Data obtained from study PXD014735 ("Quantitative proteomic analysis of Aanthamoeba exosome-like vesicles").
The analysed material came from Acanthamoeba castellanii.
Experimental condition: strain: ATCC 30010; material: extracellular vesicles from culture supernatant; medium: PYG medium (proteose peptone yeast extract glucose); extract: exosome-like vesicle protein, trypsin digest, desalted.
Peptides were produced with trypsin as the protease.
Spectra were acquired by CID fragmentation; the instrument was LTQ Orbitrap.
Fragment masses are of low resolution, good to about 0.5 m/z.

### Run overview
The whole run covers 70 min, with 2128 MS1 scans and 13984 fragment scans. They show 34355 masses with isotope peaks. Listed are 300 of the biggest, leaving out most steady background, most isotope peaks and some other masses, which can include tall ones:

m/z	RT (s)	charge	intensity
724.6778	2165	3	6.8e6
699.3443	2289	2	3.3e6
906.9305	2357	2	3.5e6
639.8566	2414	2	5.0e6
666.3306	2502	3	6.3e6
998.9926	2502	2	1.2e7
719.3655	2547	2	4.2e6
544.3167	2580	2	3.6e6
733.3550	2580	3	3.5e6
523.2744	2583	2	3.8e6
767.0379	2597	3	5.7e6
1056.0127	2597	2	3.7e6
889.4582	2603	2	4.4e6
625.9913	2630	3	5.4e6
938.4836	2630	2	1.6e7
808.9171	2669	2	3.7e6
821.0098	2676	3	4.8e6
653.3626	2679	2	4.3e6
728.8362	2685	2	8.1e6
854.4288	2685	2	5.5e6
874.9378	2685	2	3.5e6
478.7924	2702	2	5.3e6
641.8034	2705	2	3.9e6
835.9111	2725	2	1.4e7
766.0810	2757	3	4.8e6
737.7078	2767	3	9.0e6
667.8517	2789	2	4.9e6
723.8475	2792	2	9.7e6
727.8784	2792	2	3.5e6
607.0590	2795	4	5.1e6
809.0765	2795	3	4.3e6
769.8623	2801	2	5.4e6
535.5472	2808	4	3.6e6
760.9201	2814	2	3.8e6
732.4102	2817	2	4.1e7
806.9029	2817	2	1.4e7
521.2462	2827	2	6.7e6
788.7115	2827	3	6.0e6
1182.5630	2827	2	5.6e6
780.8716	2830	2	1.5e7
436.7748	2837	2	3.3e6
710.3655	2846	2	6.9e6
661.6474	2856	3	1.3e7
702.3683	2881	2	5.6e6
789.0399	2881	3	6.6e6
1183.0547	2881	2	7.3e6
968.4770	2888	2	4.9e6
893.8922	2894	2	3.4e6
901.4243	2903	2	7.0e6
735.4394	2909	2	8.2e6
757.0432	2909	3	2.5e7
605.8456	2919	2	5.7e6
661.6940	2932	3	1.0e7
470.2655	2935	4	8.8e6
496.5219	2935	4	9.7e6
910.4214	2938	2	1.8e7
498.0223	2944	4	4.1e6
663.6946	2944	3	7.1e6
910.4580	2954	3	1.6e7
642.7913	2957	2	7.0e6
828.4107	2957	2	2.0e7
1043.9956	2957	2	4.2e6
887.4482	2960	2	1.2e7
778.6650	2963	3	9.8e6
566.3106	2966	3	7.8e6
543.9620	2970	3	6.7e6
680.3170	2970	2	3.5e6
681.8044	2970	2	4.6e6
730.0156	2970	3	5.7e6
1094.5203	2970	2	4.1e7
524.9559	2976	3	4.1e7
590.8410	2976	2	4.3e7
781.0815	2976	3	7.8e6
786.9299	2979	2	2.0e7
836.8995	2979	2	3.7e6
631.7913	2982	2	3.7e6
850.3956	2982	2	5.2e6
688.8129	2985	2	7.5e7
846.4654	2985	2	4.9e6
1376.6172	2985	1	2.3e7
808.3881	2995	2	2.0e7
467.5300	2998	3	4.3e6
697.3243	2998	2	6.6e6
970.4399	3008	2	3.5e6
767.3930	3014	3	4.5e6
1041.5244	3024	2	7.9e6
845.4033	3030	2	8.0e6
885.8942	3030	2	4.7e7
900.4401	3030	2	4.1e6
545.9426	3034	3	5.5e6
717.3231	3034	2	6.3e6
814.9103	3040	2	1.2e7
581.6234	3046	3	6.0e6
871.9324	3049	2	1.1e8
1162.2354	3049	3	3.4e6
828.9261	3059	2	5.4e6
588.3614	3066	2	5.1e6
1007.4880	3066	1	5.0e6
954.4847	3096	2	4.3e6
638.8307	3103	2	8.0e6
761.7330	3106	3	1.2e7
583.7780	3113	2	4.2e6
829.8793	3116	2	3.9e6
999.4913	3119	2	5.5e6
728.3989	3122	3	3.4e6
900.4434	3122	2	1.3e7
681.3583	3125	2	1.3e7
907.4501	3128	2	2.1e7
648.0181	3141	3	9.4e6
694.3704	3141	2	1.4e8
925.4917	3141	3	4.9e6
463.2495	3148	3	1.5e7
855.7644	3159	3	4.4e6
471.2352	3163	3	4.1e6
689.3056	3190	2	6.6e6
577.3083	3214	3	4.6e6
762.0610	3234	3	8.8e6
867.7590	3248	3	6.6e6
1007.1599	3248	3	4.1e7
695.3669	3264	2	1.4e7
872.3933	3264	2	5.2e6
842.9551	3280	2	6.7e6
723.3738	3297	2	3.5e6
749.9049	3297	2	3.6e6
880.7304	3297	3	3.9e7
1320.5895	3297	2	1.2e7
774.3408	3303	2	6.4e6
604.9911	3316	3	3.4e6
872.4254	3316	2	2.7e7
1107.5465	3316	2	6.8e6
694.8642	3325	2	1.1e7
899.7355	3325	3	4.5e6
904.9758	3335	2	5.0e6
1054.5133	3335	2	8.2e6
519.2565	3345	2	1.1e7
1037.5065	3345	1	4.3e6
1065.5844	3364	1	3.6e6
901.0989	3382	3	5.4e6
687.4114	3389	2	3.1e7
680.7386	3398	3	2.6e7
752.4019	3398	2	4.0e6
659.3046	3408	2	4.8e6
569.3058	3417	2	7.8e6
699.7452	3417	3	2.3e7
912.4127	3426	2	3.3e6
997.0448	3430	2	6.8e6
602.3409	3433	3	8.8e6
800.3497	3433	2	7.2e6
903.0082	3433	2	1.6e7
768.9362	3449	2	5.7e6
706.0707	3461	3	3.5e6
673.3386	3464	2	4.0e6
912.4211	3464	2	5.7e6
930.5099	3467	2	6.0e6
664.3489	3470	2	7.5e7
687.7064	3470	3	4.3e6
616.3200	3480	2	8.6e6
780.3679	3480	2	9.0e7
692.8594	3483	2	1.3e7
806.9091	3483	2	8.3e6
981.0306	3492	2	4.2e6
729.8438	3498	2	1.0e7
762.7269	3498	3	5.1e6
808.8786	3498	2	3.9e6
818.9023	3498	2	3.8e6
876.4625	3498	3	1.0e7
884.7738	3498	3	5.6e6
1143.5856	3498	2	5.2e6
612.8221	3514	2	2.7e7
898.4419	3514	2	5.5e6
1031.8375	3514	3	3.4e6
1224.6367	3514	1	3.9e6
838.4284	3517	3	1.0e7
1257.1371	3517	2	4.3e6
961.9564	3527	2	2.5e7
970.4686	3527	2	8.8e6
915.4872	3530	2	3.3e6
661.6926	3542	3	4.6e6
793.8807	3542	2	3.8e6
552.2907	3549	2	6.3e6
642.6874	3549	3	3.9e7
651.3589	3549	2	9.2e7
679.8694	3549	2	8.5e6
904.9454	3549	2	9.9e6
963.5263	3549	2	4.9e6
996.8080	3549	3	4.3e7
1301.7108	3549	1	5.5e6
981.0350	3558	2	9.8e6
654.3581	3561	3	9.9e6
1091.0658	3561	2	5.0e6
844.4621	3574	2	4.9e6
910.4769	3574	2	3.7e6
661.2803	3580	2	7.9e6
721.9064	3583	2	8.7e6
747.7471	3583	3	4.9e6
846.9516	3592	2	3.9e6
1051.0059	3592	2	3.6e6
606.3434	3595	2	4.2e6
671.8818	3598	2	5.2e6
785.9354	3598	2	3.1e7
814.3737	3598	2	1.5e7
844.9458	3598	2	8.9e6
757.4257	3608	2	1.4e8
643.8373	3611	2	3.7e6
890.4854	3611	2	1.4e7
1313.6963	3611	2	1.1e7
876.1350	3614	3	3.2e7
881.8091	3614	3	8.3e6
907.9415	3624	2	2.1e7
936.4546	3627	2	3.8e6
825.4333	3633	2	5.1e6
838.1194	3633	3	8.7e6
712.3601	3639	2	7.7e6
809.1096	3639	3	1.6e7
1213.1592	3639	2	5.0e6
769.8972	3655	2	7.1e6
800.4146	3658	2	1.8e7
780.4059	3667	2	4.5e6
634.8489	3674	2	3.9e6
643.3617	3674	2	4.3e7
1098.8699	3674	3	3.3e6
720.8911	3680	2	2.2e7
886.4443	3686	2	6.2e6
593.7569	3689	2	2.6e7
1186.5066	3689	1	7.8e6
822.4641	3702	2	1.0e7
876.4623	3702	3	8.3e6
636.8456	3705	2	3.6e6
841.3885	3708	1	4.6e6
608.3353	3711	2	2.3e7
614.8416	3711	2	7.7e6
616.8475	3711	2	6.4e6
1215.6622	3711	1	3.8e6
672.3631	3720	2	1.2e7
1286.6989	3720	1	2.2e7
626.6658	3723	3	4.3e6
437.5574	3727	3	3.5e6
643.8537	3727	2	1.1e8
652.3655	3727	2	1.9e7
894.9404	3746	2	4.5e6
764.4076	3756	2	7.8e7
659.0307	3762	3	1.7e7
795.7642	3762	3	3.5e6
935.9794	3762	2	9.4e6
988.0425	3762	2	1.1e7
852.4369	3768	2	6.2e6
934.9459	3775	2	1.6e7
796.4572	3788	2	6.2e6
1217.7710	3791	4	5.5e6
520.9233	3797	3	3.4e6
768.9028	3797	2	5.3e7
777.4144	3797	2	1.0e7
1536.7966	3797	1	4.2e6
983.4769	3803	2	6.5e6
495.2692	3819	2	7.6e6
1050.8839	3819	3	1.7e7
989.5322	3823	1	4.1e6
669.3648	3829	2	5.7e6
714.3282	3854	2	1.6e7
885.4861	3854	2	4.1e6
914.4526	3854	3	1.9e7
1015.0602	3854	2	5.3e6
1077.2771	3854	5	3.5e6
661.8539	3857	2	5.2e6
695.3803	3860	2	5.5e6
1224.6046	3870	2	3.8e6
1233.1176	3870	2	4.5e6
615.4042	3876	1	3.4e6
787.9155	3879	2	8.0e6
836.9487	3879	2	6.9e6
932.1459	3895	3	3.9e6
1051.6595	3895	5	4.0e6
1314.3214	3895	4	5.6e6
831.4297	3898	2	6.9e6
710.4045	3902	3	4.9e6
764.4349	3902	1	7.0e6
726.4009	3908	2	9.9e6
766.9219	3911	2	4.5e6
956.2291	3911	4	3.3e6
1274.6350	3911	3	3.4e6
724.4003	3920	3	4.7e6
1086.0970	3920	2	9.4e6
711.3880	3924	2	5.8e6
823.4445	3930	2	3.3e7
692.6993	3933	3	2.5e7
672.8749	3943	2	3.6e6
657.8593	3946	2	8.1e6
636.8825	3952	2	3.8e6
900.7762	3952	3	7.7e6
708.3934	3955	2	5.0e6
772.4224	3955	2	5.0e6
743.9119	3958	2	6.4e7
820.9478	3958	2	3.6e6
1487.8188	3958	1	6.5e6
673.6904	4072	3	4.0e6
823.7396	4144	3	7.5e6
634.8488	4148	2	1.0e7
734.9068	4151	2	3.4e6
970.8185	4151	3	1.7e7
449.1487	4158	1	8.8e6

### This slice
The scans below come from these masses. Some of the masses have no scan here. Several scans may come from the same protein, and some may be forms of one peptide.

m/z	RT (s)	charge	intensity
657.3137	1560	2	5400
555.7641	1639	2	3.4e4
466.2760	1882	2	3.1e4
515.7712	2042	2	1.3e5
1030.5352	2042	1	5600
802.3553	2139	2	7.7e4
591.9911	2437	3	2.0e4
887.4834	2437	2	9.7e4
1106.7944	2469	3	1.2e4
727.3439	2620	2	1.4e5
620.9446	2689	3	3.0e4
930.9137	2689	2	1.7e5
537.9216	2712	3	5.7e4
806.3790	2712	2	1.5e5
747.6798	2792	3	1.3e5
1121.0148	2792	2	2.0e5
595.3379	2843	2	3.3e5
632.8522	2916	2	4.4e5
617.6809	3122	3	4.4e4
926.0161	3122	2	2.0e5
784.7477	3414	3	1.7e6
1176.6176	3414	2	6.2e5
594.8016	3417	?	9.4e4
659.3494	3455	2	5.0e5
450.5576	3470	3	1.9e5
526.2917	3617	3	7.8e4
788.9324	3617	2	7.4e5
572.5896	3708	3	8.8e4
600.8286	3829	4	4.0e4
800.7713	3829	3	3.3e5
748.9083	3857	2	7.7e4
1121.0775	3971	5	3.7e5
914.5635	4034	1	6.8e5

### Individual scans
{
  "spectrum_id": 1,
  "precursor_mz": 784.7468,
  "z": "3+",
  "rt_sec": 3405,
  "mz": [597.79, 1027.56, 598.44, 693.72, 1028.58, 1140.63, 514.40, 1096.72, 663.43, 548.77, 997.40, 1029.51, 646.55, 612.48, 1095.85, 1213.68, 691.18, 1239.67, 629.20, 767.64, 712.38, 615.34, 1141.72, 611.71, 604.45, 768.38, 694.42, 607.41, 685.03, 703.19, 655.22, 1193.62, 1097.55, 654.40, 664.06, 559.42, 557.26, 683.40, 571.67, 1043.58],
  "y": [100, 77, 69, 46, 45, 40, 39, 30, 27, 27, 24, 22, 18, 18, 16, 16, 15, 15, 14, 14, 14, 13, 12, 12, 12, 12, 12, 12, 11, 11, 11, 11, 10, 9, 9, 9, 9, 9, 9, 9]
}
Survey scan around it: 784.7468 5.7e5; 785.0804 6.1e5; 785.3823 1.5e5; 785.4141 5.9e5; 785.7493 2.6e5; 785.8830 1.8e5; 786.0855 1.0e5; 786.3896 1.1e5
Proposed peptide: AAQAC[Carbamidomethyl]LVVQATVLPYYGLSAEK
Chance of being right: 0.90
From: Uncharacterized protein (ACA1_164740, L8GSP2)
Fragment annotation: 597.79 (b12-H2O^2+) | 1027.56 (y9) | 1028.58 (y9 M+1) | 1140.63 (y10) | 514.40 (y9^2+) | 663.43 (b13^2+) | 1239.67 (y11) | 615.34 (b6) | 1141.72 (y10 M+1) | 604.45 (y6) | 654.40 (b13-H2O^2+) | 557.26 (b11^2+)

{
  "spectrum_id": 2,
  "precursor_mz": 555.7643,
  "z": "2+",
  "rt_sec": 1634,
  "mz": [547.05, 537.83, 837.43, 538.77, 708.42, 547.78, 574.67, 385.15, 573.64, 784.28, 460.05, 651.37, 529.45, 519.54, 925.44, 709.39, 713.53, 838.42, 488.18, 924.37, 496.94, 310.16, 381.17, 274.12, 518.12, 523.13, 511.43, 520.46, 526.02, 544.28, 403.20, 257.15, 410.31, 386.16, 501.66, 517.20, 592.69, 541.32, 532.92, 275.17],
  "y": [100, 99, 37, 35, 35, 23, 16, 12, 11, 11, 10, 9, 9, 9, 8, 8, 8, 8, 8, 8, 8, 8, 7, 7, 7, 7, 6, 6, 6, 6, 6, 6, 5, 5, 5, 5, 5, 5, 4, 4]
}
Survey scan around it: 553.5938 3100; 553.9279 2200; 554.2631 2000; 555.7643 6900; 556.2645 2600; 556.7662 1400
Proposed peptide: WSEGGNVAYK
Chance of being right: 0.99
From: Uncharacterized protein (ACA1_164740, L8GSP2)
Fragment annotation: 547.05 (precursor-H2O^2+) | 837.43 (y8) | 708.42 (y7) | 385.15 (b3-H2O) | 784.28 (b8-NH3) | 460.05 (b4) | 651.37 (y6) | 709.39 (y7 M+1) | 838.42 (y8 M+1) | 924.37 (y9) | 310.16 (y2) | 381.17 (y3) | 274.12 (b2) | 403.20 (b3) | 517.20 (b5)

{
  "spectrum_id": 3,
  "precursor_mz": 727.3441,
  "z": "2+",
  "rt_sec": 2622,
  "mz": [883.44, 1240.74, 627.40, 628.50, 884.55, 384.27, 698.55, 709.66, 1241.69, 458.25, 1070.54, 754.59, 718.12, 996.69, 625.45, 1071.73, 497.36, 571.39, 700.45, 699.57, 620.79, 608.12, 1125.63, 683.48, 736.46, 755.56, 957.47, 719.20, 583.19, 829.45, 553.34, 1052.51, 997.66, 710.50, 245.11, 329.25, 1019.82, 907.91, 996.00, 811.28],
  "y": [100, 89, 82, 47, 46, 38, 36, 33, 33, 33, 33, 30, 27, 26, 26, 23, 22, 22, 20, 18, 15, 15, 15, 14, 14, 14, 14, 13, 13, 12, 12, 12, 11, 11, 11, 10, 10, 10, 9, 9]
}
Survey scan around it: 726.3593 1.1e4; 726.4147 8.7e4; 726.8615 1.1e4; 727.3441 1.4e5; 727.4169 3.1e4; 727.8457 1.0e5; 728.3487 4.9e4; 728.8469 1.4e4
Proposed peptide: NVDEIEEQIDLH
Chance of being right: 0.99
From: Uncharacterized protein (ACA1_203630, L8GSY8)
Fragment annotation: 883.44 (y7) | 1240.74 (y10) | 884.55 (y7 M+1) | 384.27 (y3) | 1241.69 (y10 M+1) | 458.25 (b4) | 1070.54 (b9) | 754.59 (y6) | 996.69 (y8) | 625.45 (y5) | 1071.73 (b9 M+1) | 497.36 (y4) | 571.39 (b5) | 700.45 (b6) | 620.79 (y10^2+) | 1125.63 (y9) | 683.48 (b6-NH3) | 736.46 (y6-H2O) | 755.56 (y6 M+1) | 957.47 (b8) | 829.45 (b7) | 553.34 (b5-H2O) | 1052.51 (b9-H2O) | 997.66 (y8 M+1) | 329.25 (b3)

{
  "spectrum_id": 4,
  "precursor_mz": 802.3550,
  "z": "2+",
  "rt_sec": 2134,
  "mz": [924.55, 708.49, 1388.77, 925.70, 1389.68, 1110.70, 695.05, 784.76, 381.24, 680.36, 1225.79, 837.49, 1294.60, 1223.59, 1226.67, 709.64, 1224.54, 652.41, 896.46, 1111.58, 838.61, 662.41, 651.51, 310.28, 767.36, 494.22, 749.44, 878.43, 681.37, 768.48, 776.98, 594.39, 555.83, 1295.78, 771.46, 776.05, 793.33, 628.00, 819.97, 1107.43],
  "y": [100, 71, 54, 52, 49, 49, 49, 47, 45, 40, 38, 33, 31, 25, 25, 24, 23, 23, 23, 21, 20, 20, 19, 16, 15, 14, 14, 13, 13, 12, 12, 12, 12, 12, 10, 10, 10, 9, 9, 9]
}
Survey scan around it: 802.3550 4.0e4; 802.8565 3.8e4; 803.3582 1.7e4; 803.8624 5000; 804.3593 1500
Against scan 2, this peptide measures about 493.18 Da heavier. Shared peaks include that scan's y2, y3, y6, y7, y8 and y9. Moved by the same mass: that scan's b2 to 767.36 (b6 here), b3 to 896.46 (b7 here).
Proposed peptide: SQYDWSEGGNVAYK
Chance of being right: 0.99
From: Uncharacterized protein (ACA1_164740, L8GSP2)
Fragment annotation: 924.55 (y9) | 708.49 (y7) | 1388.77 (y12) | 925.70 (y9 M+1) | 1389.68 (y12 M+1) | 1110.70 (y10) | 695.05 (y12^2+) | 381.24 (y3) | 680.36 (b5) | 1225.79 (y11) | 837.49 (y8) | 1294.60 (b12) | 1223.59 (b11) | 1226.67 (y11 M+1) | 709.64 (y7 M+1) | 1224.54 (b11 M+1) | 652.41 (a5) | 896.46 (b7) | 1111.58 (y10 M+1) | 838.61 (y8 M+1) | 662.41 (b5-H2O) | 651.51 (y6) | 310.28 (y2) | 767.36 (b6) | 494.22 (b4) | 749.44 (b6-H2O) | 878.43 (b7-H2O) | 681.37 (b5 M+1) | 594.39 (y5) | 555.83 (y10^2+) | 1295.78 (b12 M+1) | 793.33 (precursor-H2O^2+) | 1107.43 (b10-NH3)

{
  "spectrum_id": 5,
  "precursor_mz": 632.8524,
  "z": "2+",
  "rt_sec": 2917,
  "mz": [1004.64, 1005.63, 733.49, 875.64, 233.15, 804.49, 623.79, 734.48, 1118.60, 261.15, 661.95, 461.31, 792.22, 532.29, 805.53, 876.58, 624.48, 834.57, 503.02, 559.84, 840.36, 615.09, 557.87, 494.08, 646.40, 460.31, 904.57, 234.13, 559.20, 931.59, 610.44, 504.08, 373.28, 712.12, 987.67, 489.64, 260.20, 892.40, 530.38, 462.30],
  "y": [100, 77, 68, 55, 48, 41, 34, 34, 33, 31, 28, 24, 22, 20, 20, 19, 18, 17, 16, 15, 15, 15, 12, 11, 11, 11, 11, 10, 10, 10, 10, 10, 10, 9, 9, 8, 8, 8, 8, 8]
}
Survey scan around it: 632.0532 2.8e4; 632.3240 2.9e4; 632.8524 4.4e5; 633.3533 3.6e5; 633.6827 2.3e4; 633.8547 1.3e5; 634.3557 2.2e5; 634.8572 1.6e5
Proposed peptide: FIEAASC[Carbamidomethyl]ILLK
Chance of being right: 0.99
From: Uncharacterized protein (ACA1_203630, L8GSY8)
Fragment annotation: 1004.64 (y9) | 733.49 (y6) | 875.64 (y8) | 233.15 (a2) | 804.49 (y7) | 623.79 (precursor-H2O^2+) | 734.48 (y6 M+1) | 1118.60 (b10) | 261.15 (b2) | 461.31 (b4) | 532.29 (b5) | 805.53 (y7 M+1) | 876.58 (y8 M+1) | 503.02 (y9^2+) | 646.40 (y5) | 373.28 (y3) | 260.20 (y2) | 892.40 (b8) | 462.30 (b4 M+1)

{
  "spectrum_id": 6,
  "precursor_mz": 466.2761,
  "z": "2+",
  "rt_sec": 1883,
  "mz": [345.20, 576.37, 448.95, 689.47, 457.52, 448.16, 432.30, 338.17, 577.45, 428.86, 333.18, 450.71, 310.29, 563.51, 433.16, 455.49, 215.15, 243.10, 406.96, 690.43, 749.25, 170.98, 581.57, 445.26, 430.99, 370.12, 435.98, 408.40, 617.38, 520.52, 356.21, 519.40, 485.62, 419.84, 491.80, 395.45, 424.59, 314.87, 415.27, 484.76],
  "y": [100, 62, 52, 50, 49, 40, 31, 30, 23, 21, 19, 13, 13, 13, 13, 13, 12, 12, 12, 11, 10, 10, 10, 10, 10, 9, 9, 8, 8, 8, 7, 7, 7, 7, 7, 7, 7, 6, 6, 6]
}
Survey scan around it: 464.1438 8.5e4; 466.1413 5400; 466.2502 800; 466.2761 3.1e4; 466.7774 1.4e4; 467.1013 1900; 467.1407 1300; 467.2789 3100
Proposed peptide: EIIGSVSVK
Chance of being right: 0.90
From: Uncharacterized protein (ACA1_203630, L8GSY8)
Fragment annotation: 345.20 (y7^2+) | 576.37 (y6) | 689.47 (y7) | 457.52 (precursor-H2O^2+) | 432.30 (y4) | 338.17 (b3-H2O) | 577.45 (y6 M+1) | 333.18 (y3) | 433.16 (y4 M+1) | 215.15 (a2) | 243.10 (b2) | 690.43 (y7 M+1) | 356.21 (b3) | 519.40 (y5) | 415.27 (y4-NH3)

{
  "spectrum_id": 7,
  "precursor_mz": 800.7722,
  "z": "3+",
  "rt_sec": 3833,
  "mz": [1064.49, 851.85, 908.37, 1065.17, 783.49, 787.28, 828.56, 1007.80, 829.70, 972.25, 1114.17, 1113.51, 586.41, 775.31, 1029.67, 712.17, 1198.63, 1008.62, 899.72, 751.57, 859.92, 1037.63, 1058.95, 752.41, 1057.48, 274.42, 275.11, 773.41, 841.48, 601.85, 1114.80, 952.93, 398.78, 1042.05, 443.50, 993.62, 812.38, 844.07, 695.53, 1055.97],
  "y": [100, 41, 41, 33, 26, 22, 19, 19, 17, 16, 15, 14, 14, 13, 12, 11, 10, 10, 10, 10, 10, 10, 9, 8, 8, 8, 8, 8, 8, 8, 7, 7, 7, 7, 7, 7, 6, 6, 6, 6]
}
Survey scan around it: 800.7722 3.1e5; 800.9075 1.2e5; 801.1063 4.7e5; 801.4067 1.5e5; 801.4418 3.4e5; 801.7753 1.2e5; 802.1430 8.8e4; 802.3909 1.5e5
Proposed peptide: AVLPFRPEEYADLAELQALVR
Chance of being right: 0.95
From: Uncharacterized protein (ACA1_203630, L8GSY8)
Fragment annotation: 1064.49 (b19^2+) | 851.85 (b15^2+) | 908.37 (b16^2+) | 787.28 (b14^2+) | 828.56 (y7) | 1007.80 (b18^2+) | 972.25 (b17^2+) | 1113.51 (b20^2+) | 586.41 (y5) | 1198.63 (y11) | 899.72 (y8 or b16-NH3^2+) | 751.57 (b13^2+) | 1058.95 (y18^2+) | 274.42 (y2) | 601.85 (b10^2+)

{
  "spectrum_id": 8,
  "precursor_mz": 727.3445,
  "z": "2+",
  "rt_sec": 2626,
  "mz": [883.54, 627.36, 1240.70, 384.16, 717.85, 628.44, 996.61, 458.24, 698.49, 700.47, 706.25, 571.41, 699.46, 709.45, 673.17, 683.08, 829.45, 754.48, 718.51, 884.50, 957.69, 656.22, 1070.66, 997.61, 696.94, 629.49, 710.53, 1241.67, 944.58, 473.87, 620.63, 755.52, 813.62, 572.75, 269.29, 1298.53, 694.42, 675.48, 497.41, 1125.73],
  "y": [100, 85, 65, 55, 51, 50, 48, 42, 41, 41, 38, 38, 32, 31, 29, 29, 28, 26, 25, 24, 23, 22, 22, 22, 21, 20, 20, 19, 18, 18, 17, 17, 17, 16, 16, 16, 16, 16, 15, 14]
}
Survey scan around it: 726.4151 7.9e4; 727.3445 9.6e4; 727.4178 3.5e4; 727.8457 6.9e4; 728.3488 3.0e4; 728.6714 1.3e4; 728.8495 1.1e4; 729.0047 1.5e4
The same precursor as scan 3 and at about the same time. Recurring here: scan 3's b9, y3, y4, y6, y7, y8, y9 and y10.
Proposed peptide: NVDEIEEQIDLH
Chance of being right: 0.99
From: Uncharacterized protein (ACA1_203630, L8GSY8)
Fragment annotation: 883.54 (y7) | 1240.70 (y10) | 384.16 (y3) | 717.85 (precursor-H2O^2+) | 996.61 (y8) | 458.24 (b4) | 700.47 (b6) | 571.41 (b5) | 829.45 (b7) | 754.48 (y6) | 884.50 (y7 M+1) | 1070.66 (b9) | 997.61 (y8 M+1) | 1241.67 (y10 M+1) | 269.29 (y2) | 497.41 (y4) | 1125.73 (y9)

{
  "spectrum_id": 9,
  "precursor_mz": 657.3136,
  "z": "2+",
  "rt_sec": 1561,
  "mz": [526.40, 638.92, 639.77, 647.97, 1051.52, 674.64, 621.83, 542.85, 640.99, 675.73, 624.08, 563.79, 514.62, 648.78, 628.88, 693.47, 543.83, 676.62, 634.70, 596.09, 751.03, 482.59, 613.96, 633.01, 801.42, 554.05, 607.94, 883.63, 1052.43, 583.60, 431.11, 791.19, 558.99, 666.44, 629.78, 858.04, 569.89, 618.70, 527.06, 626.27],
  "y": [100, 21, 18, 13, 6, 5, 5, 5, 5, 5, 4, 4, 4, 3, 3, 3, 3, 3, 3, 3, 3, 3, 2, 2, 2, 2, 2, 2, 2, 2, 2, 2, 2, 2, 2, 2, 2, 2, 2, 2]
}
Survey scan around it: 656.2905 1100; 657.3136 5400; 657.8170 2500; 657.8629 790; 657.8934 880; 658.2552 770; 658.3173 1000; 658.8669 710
Proposed peptide: unknown

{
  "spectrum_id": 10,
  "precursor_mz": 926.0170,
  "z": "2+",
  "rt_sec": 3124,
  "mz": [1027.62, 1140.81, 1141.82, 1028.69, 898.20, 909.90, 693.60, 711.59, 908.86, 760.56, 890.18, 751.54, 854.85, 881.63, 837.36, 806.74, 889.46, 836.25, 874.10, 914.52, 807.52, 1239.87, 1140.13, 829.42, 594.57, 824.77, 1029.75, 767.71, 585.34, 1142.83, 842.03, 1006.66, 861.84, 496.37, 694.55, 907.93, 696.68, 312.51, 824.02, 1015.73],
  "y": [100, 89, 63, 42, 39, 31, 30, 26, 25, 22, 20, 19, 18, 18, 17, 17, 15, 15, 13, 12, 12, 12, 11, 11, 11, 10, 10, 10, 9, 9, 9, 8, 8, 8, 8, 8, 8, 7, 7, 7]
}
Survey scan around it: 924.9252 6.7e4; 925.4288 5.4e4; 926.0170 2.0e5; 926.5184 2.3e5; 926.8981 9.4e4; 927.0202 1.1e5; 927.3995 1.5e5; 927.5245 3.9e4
Relative to scan 1, this peptide measures about 501.20 Da lighter. Shared peaks include scan 1's y9, y10 and y11.
Proposed peptide: LVVQATVLPYYGLSAEK
Chance of being right: 0.90
From: Uncharacterized protein (ACA1_164740, L8GSP2)
Fragment annotation: 1027.62 (y9) | 1140.81 (y10) | 1141.82 (y10 M+1) | 1028.69 (y9 M+1) | 693.60 (b7-H2O) | 711.59 (b7) | 806.74 (b8-H2O) | 1239.87 (y11) | 594.57 (b6-H2O) | 824.77 (b8) | 767.71 (y7) | 312.51 (b3)

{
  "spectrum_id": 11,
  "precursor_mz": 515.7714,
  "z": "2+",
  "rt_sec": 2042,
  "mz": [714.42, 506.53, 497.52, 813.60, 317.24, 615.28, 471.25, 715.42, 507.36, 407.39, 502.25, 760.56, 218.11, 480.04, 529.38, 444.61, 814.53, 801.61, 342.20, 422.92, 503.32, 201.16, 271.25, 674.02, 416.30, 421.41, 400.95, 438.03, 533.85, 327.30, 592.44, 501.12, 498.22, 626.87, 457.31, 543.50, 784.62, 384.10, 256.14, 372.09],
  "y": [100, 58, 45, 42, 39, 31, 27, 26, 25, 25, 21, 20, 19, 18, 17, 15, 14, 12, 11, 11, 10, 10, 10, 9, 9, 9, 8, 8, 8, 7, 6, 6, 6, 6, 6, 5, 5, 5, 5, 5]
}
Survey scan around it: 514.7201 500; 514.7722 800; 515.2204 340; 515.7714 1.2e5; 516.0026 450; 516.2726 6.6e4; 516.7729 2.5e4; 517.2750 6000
Proposed peptide: AAQAC[Carbamidomethyl]LVVQA
Chance of being right: 0.99
From: Uncharacterized protein (ACA1_164740, L8GSP2)
Fragment annotation: 714.42 (b7) | 506.53 (precursor-H2O^2+) | 813.60 (b8) | 317.24 (y3) | 615.28 (b6) | 715.42 (b7 M+1) | 502.25 (b5) | 760.56 (y7) | 218.11 (y2) | 529.38 (y5) | 814.53 (b8 M+1) | 342.20 (b4) | 201.16 (y2-NH3) | 271.25 (b3) | 416.30 (y4)

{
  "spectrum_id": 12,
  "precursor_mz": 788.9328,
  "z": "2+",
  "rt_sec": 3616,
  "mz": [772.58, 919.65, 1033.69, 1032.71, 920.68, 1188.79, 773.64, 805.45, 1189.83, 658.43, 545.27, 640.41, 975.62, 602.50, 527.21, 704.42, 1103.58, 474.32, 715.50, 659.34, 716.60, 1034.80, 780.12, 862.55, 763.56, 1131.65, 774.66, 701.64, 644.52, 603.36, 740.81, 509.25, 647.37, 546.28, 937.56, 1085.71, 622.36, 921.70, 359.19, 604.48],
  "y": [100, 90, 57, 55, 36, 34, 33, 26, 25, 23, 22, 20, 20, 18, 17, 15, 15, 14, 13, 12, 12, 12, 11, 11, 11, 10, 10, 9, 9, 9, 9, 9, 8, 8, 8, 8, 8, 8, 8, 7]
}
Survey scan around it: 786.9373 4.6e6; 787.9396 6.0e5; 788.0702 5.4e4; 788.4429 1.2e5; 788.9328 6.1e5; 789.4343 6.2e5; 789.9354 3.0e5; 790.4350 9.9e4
Proposed peptide: SDSVGVIFGIQDVLK
Chance of being right: 0.99
From: Uncharacterized protein (ACA1_164740, L8GSP2)
Fragment annotation: 772.58 (y7) | 919.65 (y8) | 1032.71 (y9) | 920.68 (y8 M+1) | 1188.79 (y11) | 773.64 (y7 M+1) | 805.45 (b8) | 1189.83 (y11 M+1) | 658.43 (b7) | 545.27 (b6) | 640.41 (b7-H2O) | 975.62 (b10) | 602.50 (y5) | 1103.58 (b11) | 474.32 (y4) | 715.50 (y6) | 659.34 (b7 M+1) | 780.12 (precursor-H2O^2+) | 862.55 (b9) | 1131.65 (y10) | 644.52 (y12^2+) | 603.36 (y5 M+1) | 546.28 (b6 M+1) | 1085.71 (b11-H2O) | 359.19 (y3)

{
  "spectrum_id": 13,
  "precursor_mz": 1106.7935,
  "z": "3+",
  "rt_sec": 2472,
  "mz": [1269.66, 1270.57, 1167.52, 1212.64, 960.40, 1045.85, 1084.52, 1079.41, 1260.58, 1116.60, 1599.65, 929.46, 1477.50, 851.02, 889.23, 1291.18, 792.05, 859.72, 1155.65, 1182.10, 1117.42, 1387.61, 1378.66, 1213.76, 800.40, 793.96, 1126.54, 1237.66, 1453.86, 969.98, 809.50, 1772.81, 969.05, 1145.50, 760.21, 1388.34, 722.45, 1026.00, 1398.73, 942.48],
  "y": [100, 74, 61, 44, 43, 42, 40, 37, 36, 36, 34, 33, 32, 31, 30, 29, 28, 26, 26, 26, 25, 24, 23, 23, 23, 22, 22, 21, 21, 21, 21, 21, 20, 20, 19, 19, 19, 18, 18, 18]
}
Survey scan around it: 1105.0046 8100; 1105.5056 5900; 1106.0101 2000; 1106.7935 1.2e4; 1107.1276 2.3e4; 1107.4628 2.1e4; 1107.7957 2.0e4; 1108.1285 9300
Proposed peptide: SHWGTFQNSVDQC[Carbamidomethyl]ATGC[Carbamidomethyl]LGGADC[Carbamidomethyl]SSSC[Carbamidomethyl]IQK
Chance of being right: 0.90
From: Uncharacterized protein (ACA1_127900, L8GXX8)
Fragment annotation: 1269.66 (y12) | 1270.57 (y12 M+1) | 1212.64 (y11) | 1084.52 (y9) | 1599.65 (y15) | 851.02 (y16^2+) | 889.23 (b16^2+) | 1155.65 (y10) | 1387.61 (b12) | 1213.76 (y11 M+1) | 800.40 (y15^2+) | 1126.54 (b10-H2O) | 809.50 (y7) | 969.05 (b17^2+) | 722.45 (y6)

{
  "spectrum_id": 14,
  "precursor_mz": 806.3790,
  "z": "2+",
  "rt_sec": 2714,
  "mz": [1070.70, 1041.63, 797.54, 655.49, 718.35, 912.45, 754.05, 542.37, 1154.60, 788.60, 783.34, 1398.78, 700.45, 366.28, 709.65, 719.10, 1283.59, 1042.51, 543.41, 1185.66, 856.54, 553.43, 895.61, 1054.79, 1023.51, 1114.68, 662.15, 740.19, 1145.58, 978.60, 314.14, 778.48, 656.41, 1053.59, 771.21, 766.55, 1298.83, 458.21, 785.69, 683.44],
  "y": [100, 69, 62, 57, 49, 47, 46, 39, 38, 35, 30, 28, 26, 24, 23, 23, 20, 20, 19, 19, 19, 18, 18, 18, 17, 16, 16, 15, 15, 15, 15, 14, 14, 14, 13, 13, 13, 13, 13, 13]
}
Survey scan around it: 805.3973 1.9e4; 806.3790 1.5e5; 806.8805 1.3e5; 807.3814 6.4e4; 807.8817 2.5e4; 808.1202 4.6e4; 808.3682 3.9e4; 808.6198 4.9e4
Compared with scan 8, this peptide measures about 158.07 Da heavier. Recurring here: scan 8's b4, b6 and b9. Shifted by that mass: scan 8's y3 to 542.37 (y5 here), y4 to 655.49 (y6 here), y6 to 912.45 (y8 here), y7 to 1041.63 (y9 here), y8 to 1154.60 (y10 here).
Proposed peptide: NVDEIEEQIDLHAS
Chance of being right: 0.99
From: Uncharacterized protein (ACA1_203630, L8GSY8)
Fragment annotation: 1070.70 (b9) | 1041.63 (y9) | 797.54 (precursor-H2O^2+) | 655.49 (y6) | 718.35 (b12^2+) | 912.45 (y8) | 754.05 (b13^2+) | 542.37 (y5) | 1154.60 (y10) | 1398.78 (y12) | 700.45 (b6) | 1283.59 (y11) | 1042.51 (y9 M+1) | 1185.66 (b10) | 553.43 (b5-H2O) | 895.61 (y8-NH3) | 1023.51 (y9-H2O) | 314.14 (y3) | 656.41 (y6 M+1) | 1053.59 (b9-NH3) | 766.55 (y7-NH3) | 1298.83 (b11) | 458.21 (b4) | 683.44 (b6-NH3)

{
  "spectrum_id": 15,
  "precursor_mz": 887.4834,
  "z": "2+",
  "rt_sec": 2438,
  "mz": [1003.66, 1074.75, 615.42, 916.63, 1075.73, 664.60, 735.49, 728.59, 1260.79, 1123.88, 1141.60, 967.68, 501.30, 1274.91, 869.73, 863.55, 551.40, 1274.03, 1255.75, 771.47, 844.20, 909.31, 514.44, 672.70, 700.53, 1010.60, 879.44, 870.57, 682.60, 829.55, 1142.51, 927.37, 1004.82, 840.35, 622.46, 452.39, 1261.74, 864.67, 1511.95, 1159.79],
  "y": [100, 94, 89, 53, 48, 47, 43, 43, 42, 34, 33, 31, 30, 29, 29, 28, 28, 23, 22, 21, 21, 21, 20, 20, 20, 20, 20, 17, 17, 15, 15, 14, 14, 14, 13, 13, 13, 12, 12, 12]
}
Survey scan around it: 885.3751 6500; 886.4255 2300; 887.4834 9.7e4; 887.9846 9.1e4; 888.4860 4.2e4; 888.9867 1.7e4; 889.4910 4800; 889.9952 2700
Proposed peptide: VEATLSVASSTINPSAVK
Chance of being right: 0.90
From: Uncharacterized protein (ACA1_203630, L8GSY8)
Fragment annotation: 1003.66 (y10) | 1074.75 (y11) | 615.42 (y6) | 916.63 (y9) | 1075.73 (y11 M+1) | 728.59 (y7) | 1260.79 (y13) | 501.30 (y5) | 1255.75 (b13-H2O) | 771.47 (b8) | 514.44 (b5) | 700.53 (b7) | 682.60 (b7-H2O) | 829.55 (y8) | 1004.82 (y10 M+1) | 1261.74 (y13 M+1) | 1511.95 (b16-NH3) | 1159.79 (b12)

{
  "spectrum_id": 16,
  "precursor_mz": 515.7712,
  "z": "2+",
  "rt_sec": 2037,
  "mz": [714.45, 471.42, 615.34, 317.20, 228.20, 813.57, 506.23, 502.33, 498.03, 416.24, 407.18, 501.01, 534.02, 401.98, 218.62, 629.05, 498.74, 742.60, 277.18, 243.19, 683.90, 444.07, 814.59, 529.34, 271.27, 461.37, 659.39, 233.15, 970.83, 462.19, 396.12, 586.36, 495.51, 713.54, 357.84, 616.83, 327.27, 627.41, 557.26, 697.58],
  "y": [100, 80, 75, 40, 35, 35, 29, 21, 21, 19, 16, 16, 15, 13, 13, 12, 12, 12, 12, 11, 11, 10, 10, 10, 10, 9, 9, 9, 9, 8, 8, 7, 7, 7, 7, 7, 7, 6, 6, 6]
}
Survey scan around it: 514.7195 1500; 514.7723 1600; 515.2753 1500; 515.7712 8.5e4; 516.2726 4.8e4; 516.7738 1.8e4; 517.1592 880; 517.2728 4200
The same precursor as scan 11 and at about the same time. The peaks in common include that scan's b3, b5, b6, b7, b8, y3, y4 and y5.
Proposed peptide: AAQAC[Carbamidomethyl]LVVQA
Chance of being right: 0.99
From: Uncharacterized protein (ACA1_164740, L8GSP2)
Fragment annotation: 714.45 (b7) | 615.34 (b6) | 317.20 (y3) | 813.57 (b8) | 502.33 (b5) | 416.24 (y4) | 243.19 (a3) | 814.59 (b8 M+1) | 529.34 (y5) | 271.27 (b3) | 697.58 (b7-NH3)

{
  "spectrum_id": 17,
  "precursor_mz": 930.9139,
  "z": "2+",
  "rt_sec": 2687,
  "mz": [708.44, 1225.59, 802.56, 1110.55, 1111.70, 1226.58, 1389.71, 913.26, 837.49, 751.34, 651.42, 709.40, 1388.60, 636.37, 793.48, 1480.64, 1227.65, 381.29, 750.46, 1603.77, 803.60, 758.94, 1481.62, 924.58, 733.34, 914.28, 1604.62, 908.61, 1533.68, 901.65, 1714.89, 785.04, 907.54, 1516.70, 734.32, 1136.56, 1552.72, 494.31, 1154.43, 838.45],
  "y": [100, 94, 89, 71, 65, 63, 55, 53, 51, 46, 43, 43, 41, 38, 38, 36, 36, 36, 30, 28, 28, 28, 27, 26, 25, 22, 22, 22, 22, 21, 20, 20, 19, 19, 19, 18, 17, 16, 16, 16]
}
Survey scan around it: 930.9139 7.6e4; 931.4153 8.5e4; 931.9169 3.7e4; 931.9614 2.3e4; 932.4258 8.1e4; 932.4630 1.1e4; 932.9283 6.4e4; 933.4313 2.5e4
Compared with scan 4, this peptide measures about 257.12 Da heavier. Shared peaks include that scan's y3, y6, y7, y8, y9, y10, y11 and y12. Moved by the same mass: scan 4's b4 to 751.34 (b6 here), b11 to 1480.64 (b13 here).
Proposed peptide: AWSQYDWSEGGNVAYK
Chance of being right: 0.99
From: Uncharacterized protein (ACA1_164740, L8GSP2)
Fragment annotation: 708.44 (y7) | 1225.59 (y11) | 802.56 (y14^2+) | 1110.55 (y10) | 1226.58 (y11 M+1) | 837.49 (y8) | 751.34 (b6) | 651.42 (y6) | 709.40 (y7 M+1) | 1388.60 (y12) | 636.37 (b5) | 1480.64 (b13) | 381.29 (y3) | 1603.77 (y14) | 758.94 (y13^2+) | 1481.62 (b13 M+1) | 924.58 (y9) | 733.34 (b6-H2O) | 1604.62 (y14 M+1) | 1533.68 (b14-H2O) | 1714.89 (b15) | 907.54 (y9-NH3) | 1516.70 (y13) | 1136.56 (b9-NH3) | 838.45 (y8 M+1)

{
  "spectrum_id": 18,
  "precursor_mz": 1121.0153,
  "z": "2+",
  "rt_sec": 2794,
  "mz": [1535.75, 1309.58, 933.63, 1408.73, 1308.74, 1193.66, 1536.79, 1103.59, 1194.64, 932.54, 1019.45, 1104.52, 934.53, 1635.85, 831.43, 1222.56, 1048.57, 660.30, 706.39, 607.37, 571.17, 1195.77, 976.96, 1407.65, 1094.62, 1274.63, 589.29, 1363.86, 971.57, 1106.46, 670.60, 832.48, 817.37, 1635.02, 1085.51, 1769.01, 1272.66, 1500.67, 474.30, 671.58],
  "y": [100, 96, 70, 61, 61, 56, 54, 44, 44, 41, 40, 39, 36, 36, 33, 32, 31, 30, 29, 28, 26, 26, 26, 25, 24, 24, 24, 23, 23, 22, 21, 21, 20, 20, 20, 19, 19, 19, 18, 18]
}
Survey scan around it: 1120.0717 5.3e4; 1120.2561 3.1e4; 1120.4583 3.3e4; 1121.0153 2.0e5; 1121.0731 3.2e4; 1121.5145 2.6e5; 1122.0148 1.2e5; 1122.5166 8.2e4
Proposed peptide: SSGDFLVQVDSSSTGNWGNQR
Chance of being right: 0.99
From: Uncharacterized protein (ACA1_164740, L8GSP2)
Fragment annotation: 1535.75 (y14) | 1309.58 (b13) | 933.63 (b9) | 1308.74 (y12) | 1193.66 (y11) | 1536.79 (y14 M+1) | 1194.64 (y11 M+1) | 932.54 (y8) | 1019.45 (y9) | 934.53 (b9 M+1) | 831.43 (y7) | 1222.56 (b12) | 1048.57 (b10) | 660.30 (y5) | 706.39 (b7) | 607.37 (b6) | 1407.65 (y13) | 589.29 (b6-H2O) | 1106.46 (y10) | 832.48 (y7 M+1) | 817.37 (b8-NH3) | 1635.02 (y15) | 474.30 (y4)

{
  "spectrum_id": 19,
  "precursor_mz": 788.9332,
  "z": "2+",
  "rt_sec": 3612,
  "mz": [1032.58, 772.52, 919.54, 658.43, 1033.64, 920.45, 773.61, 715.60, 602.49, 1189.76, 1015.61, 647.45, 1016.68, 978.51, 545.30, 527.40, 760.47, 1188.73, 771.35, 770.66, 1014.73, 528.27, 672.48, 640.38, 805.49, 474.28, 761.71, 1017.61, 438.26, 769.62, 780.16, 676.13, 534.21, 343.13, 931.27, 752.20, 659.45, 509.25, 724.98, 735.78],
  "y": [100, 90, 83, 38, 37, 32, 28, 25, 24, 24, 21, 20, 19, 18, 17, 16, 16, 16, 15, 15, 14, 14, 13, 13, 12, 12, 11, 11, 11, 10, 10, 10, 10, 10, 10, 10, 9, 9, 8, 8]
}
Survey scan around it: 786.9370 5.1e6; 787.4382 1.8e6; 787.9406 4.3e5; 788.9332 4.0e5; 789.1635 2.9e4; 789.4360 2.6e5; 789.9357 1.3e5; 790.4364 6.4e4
The same precursor as scan 12 and at about the same time. The peaks in common include scan 12's b8, y4, y5, y6, y7, y8, y9 and y11.
Proposed peptide: SDSVGVIFGIQDVLK
Chance of being right: 0.99
From: Uncharacterized protein (ACA1_164740, L8GSP2)
Fragment annotation: 1032.58 (y9) | 772.52 (y7) | 919.54 (y8) | 658.43 (b7) | 1033.64 (y9 M+1) | 920.45 (y8 M+1) | 773.61 (y7 M+1) | 715.60 (y6) | 602.49 (y5) | 1015.61 (y9-NH3) | 545.30 (b6) | 527.40 (b6-H2O) | 1188.73 (y11) | 640.38 (b7-H2O) | 805.49 (b8) | 474.28 (y4) | 780.16 (precursor-H2O^2+) | 659.45 (b7 M+1)

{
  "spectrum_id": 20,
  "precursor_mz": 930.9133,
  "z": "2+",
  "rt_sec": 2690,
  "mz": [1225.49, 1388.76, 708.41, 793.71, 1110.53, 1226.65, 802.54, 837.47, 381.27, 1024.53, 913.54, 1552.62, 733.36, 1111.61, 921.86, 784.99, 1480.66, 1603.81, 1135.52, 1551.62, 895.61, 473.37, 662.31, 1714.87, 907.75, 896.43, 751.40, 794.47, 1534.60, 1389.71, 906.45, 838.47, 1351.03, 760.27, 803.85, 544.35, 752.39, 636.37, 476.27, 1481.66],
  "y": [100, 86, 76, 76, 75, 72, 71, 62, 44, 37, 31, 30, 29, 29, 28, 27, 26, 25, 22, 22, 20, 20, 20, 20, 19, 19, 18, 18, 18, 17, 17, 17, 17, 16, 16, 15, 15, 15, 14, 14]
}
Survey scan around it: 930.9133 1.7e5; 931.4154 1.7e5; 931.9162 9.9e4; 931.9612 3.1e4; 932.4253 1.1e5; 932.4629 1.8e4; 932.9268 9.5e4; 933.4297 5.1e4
The same precursor as scan 17 and at about the same time. Shared peaks include that scan's y3, y7, y8, y10, y11, y12, y14 and y14^2+.
Proposed peptide: AWSQYDWSEGGNVAYK
Chance of being right: 0.99
From: Uncharacterized protein (ACA1_164740, L8GSP2)
Fragment annotation: 1225.49 (y11) | 1388.76 (y12) | 708.41 (y7) | 1110.53 (y10) | 1226.65 (y11 M+1) | 802.54 (y14^2+) | 837.47 (y8) | 381.27 (y3) | 1024.53 (b8) | 733.36 (b6-H2O) | 1111.61 (y10 M+1) | 921.86 (precursor-H2O^2+) | 1480.66 (b13) | 1603.81 (y14) | 1135.52 (b9-H2O) | 1551.62 (b14) | 895.61 (y15^2+) | 473.37 (b4) | 1714.87 (b15) | 751.40 (b6) | 1534.60 (b14-NH3) | 1389.71 (y12 M+1) | 906.45 (y9-H2O) | 838.47 (y8 M+1) | 636.37 (b5) | 1481.66 (b13 M+1)

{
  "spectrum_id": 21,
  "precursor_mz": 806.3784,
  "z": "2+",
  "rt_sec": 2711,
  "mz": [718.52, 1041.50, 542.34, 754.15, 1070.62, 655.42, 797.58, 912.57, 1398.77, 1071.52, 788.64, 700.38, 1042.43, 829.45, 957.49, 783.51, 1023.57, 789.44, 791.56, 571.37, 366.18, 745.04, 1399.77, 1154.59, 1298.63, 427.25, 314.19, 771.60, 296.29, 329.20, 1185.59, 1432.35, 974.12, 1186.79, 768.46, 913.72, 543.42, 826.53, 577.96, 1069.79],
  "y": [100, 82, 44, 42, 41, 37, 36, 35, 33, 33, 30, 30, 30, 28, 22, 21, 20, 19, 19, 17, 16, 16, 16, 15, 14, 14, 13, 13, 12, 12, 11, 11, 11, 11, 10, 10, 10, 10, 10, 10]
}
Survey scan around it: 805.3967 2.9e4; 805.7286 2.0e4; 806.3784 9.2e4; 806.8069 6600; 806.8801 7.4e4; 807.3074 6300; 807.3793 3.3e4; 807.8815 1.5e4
Same precursor as scan 14 and at about the same time. Shared peaks include that scan's b13^2+, y3, y5, y6, y8, y9, y10 and y12.
Proposed peptide: NVDEIEEQIDLHAS
Chance of being right: 0.99
From: Uncharacterized protein (ACA1_203630, L8GSY8)
Fragment annotation: 718.52 (b12^2+) | 1041.50 (y9) | 542.34 (y5) | 754.15 (b13^2+) | 1070.62 (b9) | 655.42 (y6) | 797.58 (precursor-H2O^2+) | 912.57 (y8) | 1398.77 (y12) | 1071.52 (b9 M+1) | 700.38 (b6) | 1042.43 (y9 M+1) | 829.45 (b7) | 957.49 (b8) | 783.51 (y7) | 1023.57 (y9-H2O) | 571.37 (b5) | 1399.77 (y12 M+1) | 1154.59 (y10) | 1298.63 (b11) | 427.25 (y4) | 314.19 (y3) | 296.29 (y3-H2O) | 329.20 (b3) | 1185.59 (b10) | 913.72 (y8 M+1) | 543.42 (y5 M+1) | 577.96 (y10^2+)

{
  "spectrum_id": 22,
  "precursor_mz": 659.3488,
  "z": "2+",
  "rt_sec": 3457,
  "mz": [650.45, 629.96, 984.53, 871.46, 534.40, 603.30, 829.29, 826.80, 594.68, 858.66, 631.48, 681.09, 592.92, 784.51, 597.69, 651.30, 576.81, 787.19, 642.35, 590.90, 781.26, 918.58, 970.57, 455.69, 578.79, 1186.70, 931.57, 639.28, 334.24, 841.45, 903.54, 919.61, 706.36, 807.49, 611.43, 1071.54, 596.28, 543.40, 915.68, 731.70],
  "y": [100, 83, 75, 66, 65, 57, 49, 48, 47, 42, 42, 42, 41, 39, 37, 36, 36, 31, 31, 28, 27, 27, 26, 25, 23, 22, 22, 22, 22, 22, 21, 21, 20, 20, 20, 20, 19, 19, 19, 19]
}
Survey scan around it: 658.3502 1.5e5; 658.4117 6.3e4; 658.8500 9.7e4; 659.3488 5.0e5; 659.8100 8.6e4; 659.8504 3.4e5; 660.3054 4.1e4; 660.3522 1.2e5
Proposed peptide: SILNDLQSISVE
Chance of being right: 0.55
Lower-ranked matches: other (confidence 0.45)
From: Uncharacterized protein (ACA1_203630, L8GSY8), if the peptide is right
Fragment annotation: 650.45 (precursor-H2O^2+) | 984.53 (b9) | 871.46 (b8) | 534.40 (y5) | 784.51 (b7) | 639.28 (b6-NH3) | 334.24 (y3) | 1071.54 (b10) | 543.40 (b5)

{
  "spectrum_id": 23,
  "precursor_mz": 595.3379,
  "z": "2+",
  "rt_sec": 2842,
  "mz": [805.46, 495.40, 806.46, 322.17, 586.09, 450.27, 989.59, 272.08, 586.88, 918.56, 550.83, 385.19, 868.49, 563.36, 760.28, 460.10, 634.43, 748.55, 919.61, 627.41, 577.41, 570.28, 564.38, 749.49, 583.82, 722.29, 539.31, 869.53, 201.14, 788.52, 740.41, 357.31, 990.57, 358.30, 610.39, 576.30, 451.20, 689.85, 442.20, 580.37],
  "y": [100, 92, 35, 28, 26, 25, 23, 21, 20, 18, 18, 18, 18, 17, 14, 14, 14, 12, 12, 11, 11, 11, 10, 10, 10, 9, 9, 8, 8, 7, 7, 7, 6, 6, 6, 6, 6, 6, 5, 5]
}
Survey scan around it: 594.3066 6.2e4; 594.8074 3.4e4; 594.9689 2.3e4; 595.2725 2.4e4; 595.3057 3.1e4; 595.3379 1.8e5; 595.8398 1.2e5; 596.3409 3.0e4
Proposed peptide: SIAIGNALQFR
Chance of being right: 0.99
From: Uncharacterized protein (ACA1_203630, L8GSY8)
Fragment annotation: 805.46 (y7) | 495.40 (y9^2+) | 806.46 (y7 M+1) | 322.17 (y2) | 450.27 (y3) | 989.59 (y9) | 272.08 (b3) | 918.56 (y8) | 385.19 (b4) | 868.49 (b9) | 563.36 (y4) | 634.43 (y5) | 748.55 (y6) | 919.61 (y8 M+1) | 627.41 (b7) | 539.31 (b6-NH3) | 869.53 (b9 M+1) | 201.14 (b2) | 788.52 (y7-NH3) | 740.41 (b8) | 357.31 (a4) | 990.57 (y9 M+1) | 610.39 (b7-NH3) | 451.20 (y3 M+1) | 442.20 (b5)

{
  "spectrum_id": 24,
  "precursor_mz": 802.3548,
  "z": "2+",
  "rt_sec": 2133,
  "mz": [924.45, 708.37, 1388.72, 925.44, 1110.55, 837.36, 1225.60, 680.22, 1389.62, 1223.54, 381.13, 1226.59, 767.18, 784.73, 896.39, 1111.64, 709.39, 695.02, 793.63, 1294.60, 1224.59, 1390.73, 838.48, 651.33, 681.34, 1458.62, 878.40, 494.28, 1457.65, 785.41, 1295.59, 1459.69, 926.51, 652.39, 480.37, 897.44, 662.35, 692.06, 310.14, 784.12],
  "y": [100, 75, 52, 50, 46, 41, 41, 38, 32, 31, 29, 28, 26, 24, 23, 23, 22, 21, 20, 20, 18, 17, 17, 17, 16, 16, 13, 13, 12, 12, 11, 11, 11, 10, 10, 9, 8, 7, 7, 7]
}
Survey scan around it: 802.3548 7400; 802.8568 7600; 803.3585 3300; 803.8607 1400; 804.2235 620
The same precursor as scan 4 and at about the same time. Recurring here: scan 4's y6, y7, y8, y9, y10, y11, y12 and y12^2+.
Proposed peptide: SQYDWSEGGNVAYK
Chance of being right: 0.99
From: Uncharacterized protein (ACA1_164740, L8GSP2)
Fragment annotation: 924.45 (y9) | 708.37 (y7) | 1388.72 (y12) | 925.44 (y9 M+1) | 1110.55 (y10) | 837.36 (y8) | 1225.60 (y11) | 680.22 (b5) | 1389.62 (y12 M+1) | 1223.54 (b11) | 381.13 (y3) | 1226.59 (y11 M+1) | 767.18 (b6) | 896.39 (b7) | 1111.64 (y10 M+1) | 709.39 (y7 M+1) | 695.02 (y12^2+) | 793.63 (precursor-H2O^2+) | 1294.60 (b12) | 1224.59 (b11 M+1) | 838.48 (y8 M+1) | 651.33 (y6) | 681.34 (b5 M+1) | 878.40 (b7-H2O) | 494.28 (b4) | 1457.65 (b13) | 1295.59 (b12 M+1) | 480.37 (y4) | 897.44 (b7 M+1) | 662.35 (b5-H2O) | 310.14 (y2)

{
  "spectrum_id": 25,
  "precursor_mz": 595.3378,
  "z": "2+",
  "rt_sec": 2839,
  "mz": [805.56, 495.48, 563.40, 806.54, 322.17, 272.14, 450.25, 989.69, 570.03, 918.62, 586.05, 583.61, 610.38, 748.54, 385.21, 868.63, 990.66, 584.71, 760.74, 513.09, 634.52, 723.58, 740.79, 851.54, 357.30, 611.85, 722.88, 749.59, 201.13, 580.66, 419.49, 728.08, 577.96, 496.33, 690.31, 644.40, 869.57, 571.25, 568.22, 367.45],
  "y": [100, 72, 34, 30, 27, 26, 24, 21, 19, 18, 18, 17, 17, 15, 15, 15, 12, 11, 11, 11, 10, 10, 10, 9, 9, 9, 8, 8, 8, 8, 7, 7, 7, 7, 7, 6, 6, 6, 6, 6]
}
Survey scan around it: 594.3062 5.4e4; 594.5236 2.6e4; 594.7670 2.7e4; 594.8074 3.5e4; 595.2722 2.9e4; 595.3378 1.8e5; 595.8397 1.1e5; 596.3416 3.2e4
Same precursor as scan 23 and at about the same time. Recurring here: scan 23's y3, y4, y5, y6, y7, y8, y9 and y9^2+.
Proposed peptide: SIAIGNALQFR
Chance of being right: 0.99
From: Uncharacterized protein (ACA1_203630, L8GSY8)
Fragment annotation: 805.56 (y7) | 495.48 (y9^2+) | 563.40 (y4) | 806.54 (y7 M+1) | 322.17 (y2) | 272.14 (b3) | 450.25 (y3) | 989.69 (y9) | 918.62 (y8) | 610.38 (b7-NH3) | 748.54 (y6) | 385.21 (b4) | 868.63 (b9) | 990.66 (y9 M+1) | 634.52 (y5) | 723.58 (b8-NH3) | 851.54 (b9-NH3) | 357.30 (a4) | 749.59 (y6 M+1) | 201.13 (b2) | 869.57 (b9 M+1) | 367.45 (b4-H2O)

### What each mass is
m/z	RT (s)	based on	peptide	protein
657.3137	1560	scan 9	unknown	-
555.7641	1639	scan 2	WSEGGNVAYK	Uncharacterized protein (L8GSP2)
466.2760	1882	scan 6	EIIGSVSVK	Uncharacterized protein (L8GSY8)
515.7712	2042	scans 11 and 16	AAQAC[Carbamidomethyl]LVVQA	Uncharacterized protein (L8GSP2)
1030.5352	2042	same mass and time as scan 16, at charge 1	AAQAC[Carbamidomethyl]LVVQA	Uncharacterized protein (L8GSP2)
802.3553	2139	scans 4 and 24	SQYDWSEGGNVAYK	Uncharacterized protein (L8GSP2)
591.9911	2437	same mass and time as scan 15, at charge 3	VEATLSVASSTINPSAVK	Uncharacterized protein (L8GSY8)
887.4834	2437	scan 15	VEATLSVASSTINPSAVK	Uncharacterized protein (L8GSY8)
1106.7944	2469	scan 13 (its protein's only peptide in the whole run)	SHWGTFQNSVDQC[Carbamidomethyl]ATGC[Carbamidomethyl]LGGADC[Carbamidomethyl]SSSC[Carbamidomethyl]IQK	Uncharacterized protein (L8GXX8) (rests on one peptide)
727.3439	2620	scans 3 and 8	NVDEIEEQIDLH	Uncharacterized protein (L8GSY8)
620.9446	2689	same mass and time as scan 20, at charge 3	AWSQYDWSEGGNVAYK	Uncharacterized protein (L8GSP2)
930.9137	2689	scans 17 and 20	AWSQYDWSEGGNVAYK	Uncharacterized protein (L8GSP2)
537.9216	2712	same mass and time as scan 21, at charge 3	NVDEIEEQIDLHAS	Uncharacterized protein (L8GSY8)
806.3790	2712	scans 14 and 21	NVDEIEEQIDLHAS	Uncharacterized protein (L8GSY8)
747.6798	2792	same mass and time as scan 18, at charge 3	SSGDFLVQVDSSSTGNWGNQR	Uncharacterized protein (L8GSP2)
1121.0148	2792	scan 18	SSGDFLVQVDSSSTGNWGNQR	Uncharacterized protein (L8GSP2)
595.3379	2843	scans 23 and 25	SIAIGNALQFR	Uncharacterized protein (L8GSY8)
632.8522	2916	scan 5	FIEAASC[Carbamidomethyl]ILLK	Uncharacterized protein (L8GSY8)
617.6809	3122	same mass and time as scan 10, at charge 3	LVVQATVLPYYGLSAEK	Uncharacterized protein (L8GSP2)
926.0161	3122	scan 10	LVVQATVLPYYGLSAEK	Uncharacterized protein (L8GSP2)
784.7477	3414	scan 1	AAQAC[Carbamidomethyl]LVVQATVLPYYGLSAEK	Uncharacterized protein (L8GSP2)
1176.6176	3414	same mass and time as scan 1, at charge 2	AAQAC[Carbamidomethyl]LVVQATVLPYYGLSAEK	Uncharacterized protein (L8GSP2)
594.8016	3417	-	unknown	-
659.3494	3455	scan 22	SILNDLQSISVE (uncertain)	Uncharacterized protein (L8GSY8), if the peptide is right
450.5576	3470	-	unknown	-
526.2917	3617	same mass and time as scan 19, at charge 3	SDSVGVIFGIQDVLK	Uncharacterized protein (L8GSP2)
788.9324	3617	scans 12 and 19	SDSVGVIFGIQDVLK	Uncharacterized protein (L8GSP2)
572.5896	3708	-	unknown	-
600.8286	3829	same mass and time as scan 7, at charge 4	AVLPFRPEEYADLAELQALVR	Uncharacterized protein (L8GSY8)
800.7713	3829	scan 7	AVLPFRPEEYADLAELQALVR	Uncharacterized protein (L8GSY8)
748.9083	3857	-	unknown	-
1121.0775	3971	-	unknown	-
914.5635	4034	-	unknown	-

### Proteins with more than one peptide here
- Scans 1, 2, 4, 10, 11, 12, 16, 17, 18, 19, 20 and 24: 8 peptides of Uncharacterized protein (ACA1_164740, L8GSP2). These scans cover residues 134-149, 162-183 and 194-229 of its 309 residues.
- Scans 3, 5, 6, 7, 8, 14, 15, 21, 23 and 25: 7 peptides of Uncharacterized protein (ACA1_203630, L8GSY8). These scans cover residues 491-508, 523-536, 588-596, 833-853, 917-927 and 1069-1079 of its 1161 residues. Scan 22 may belong here too.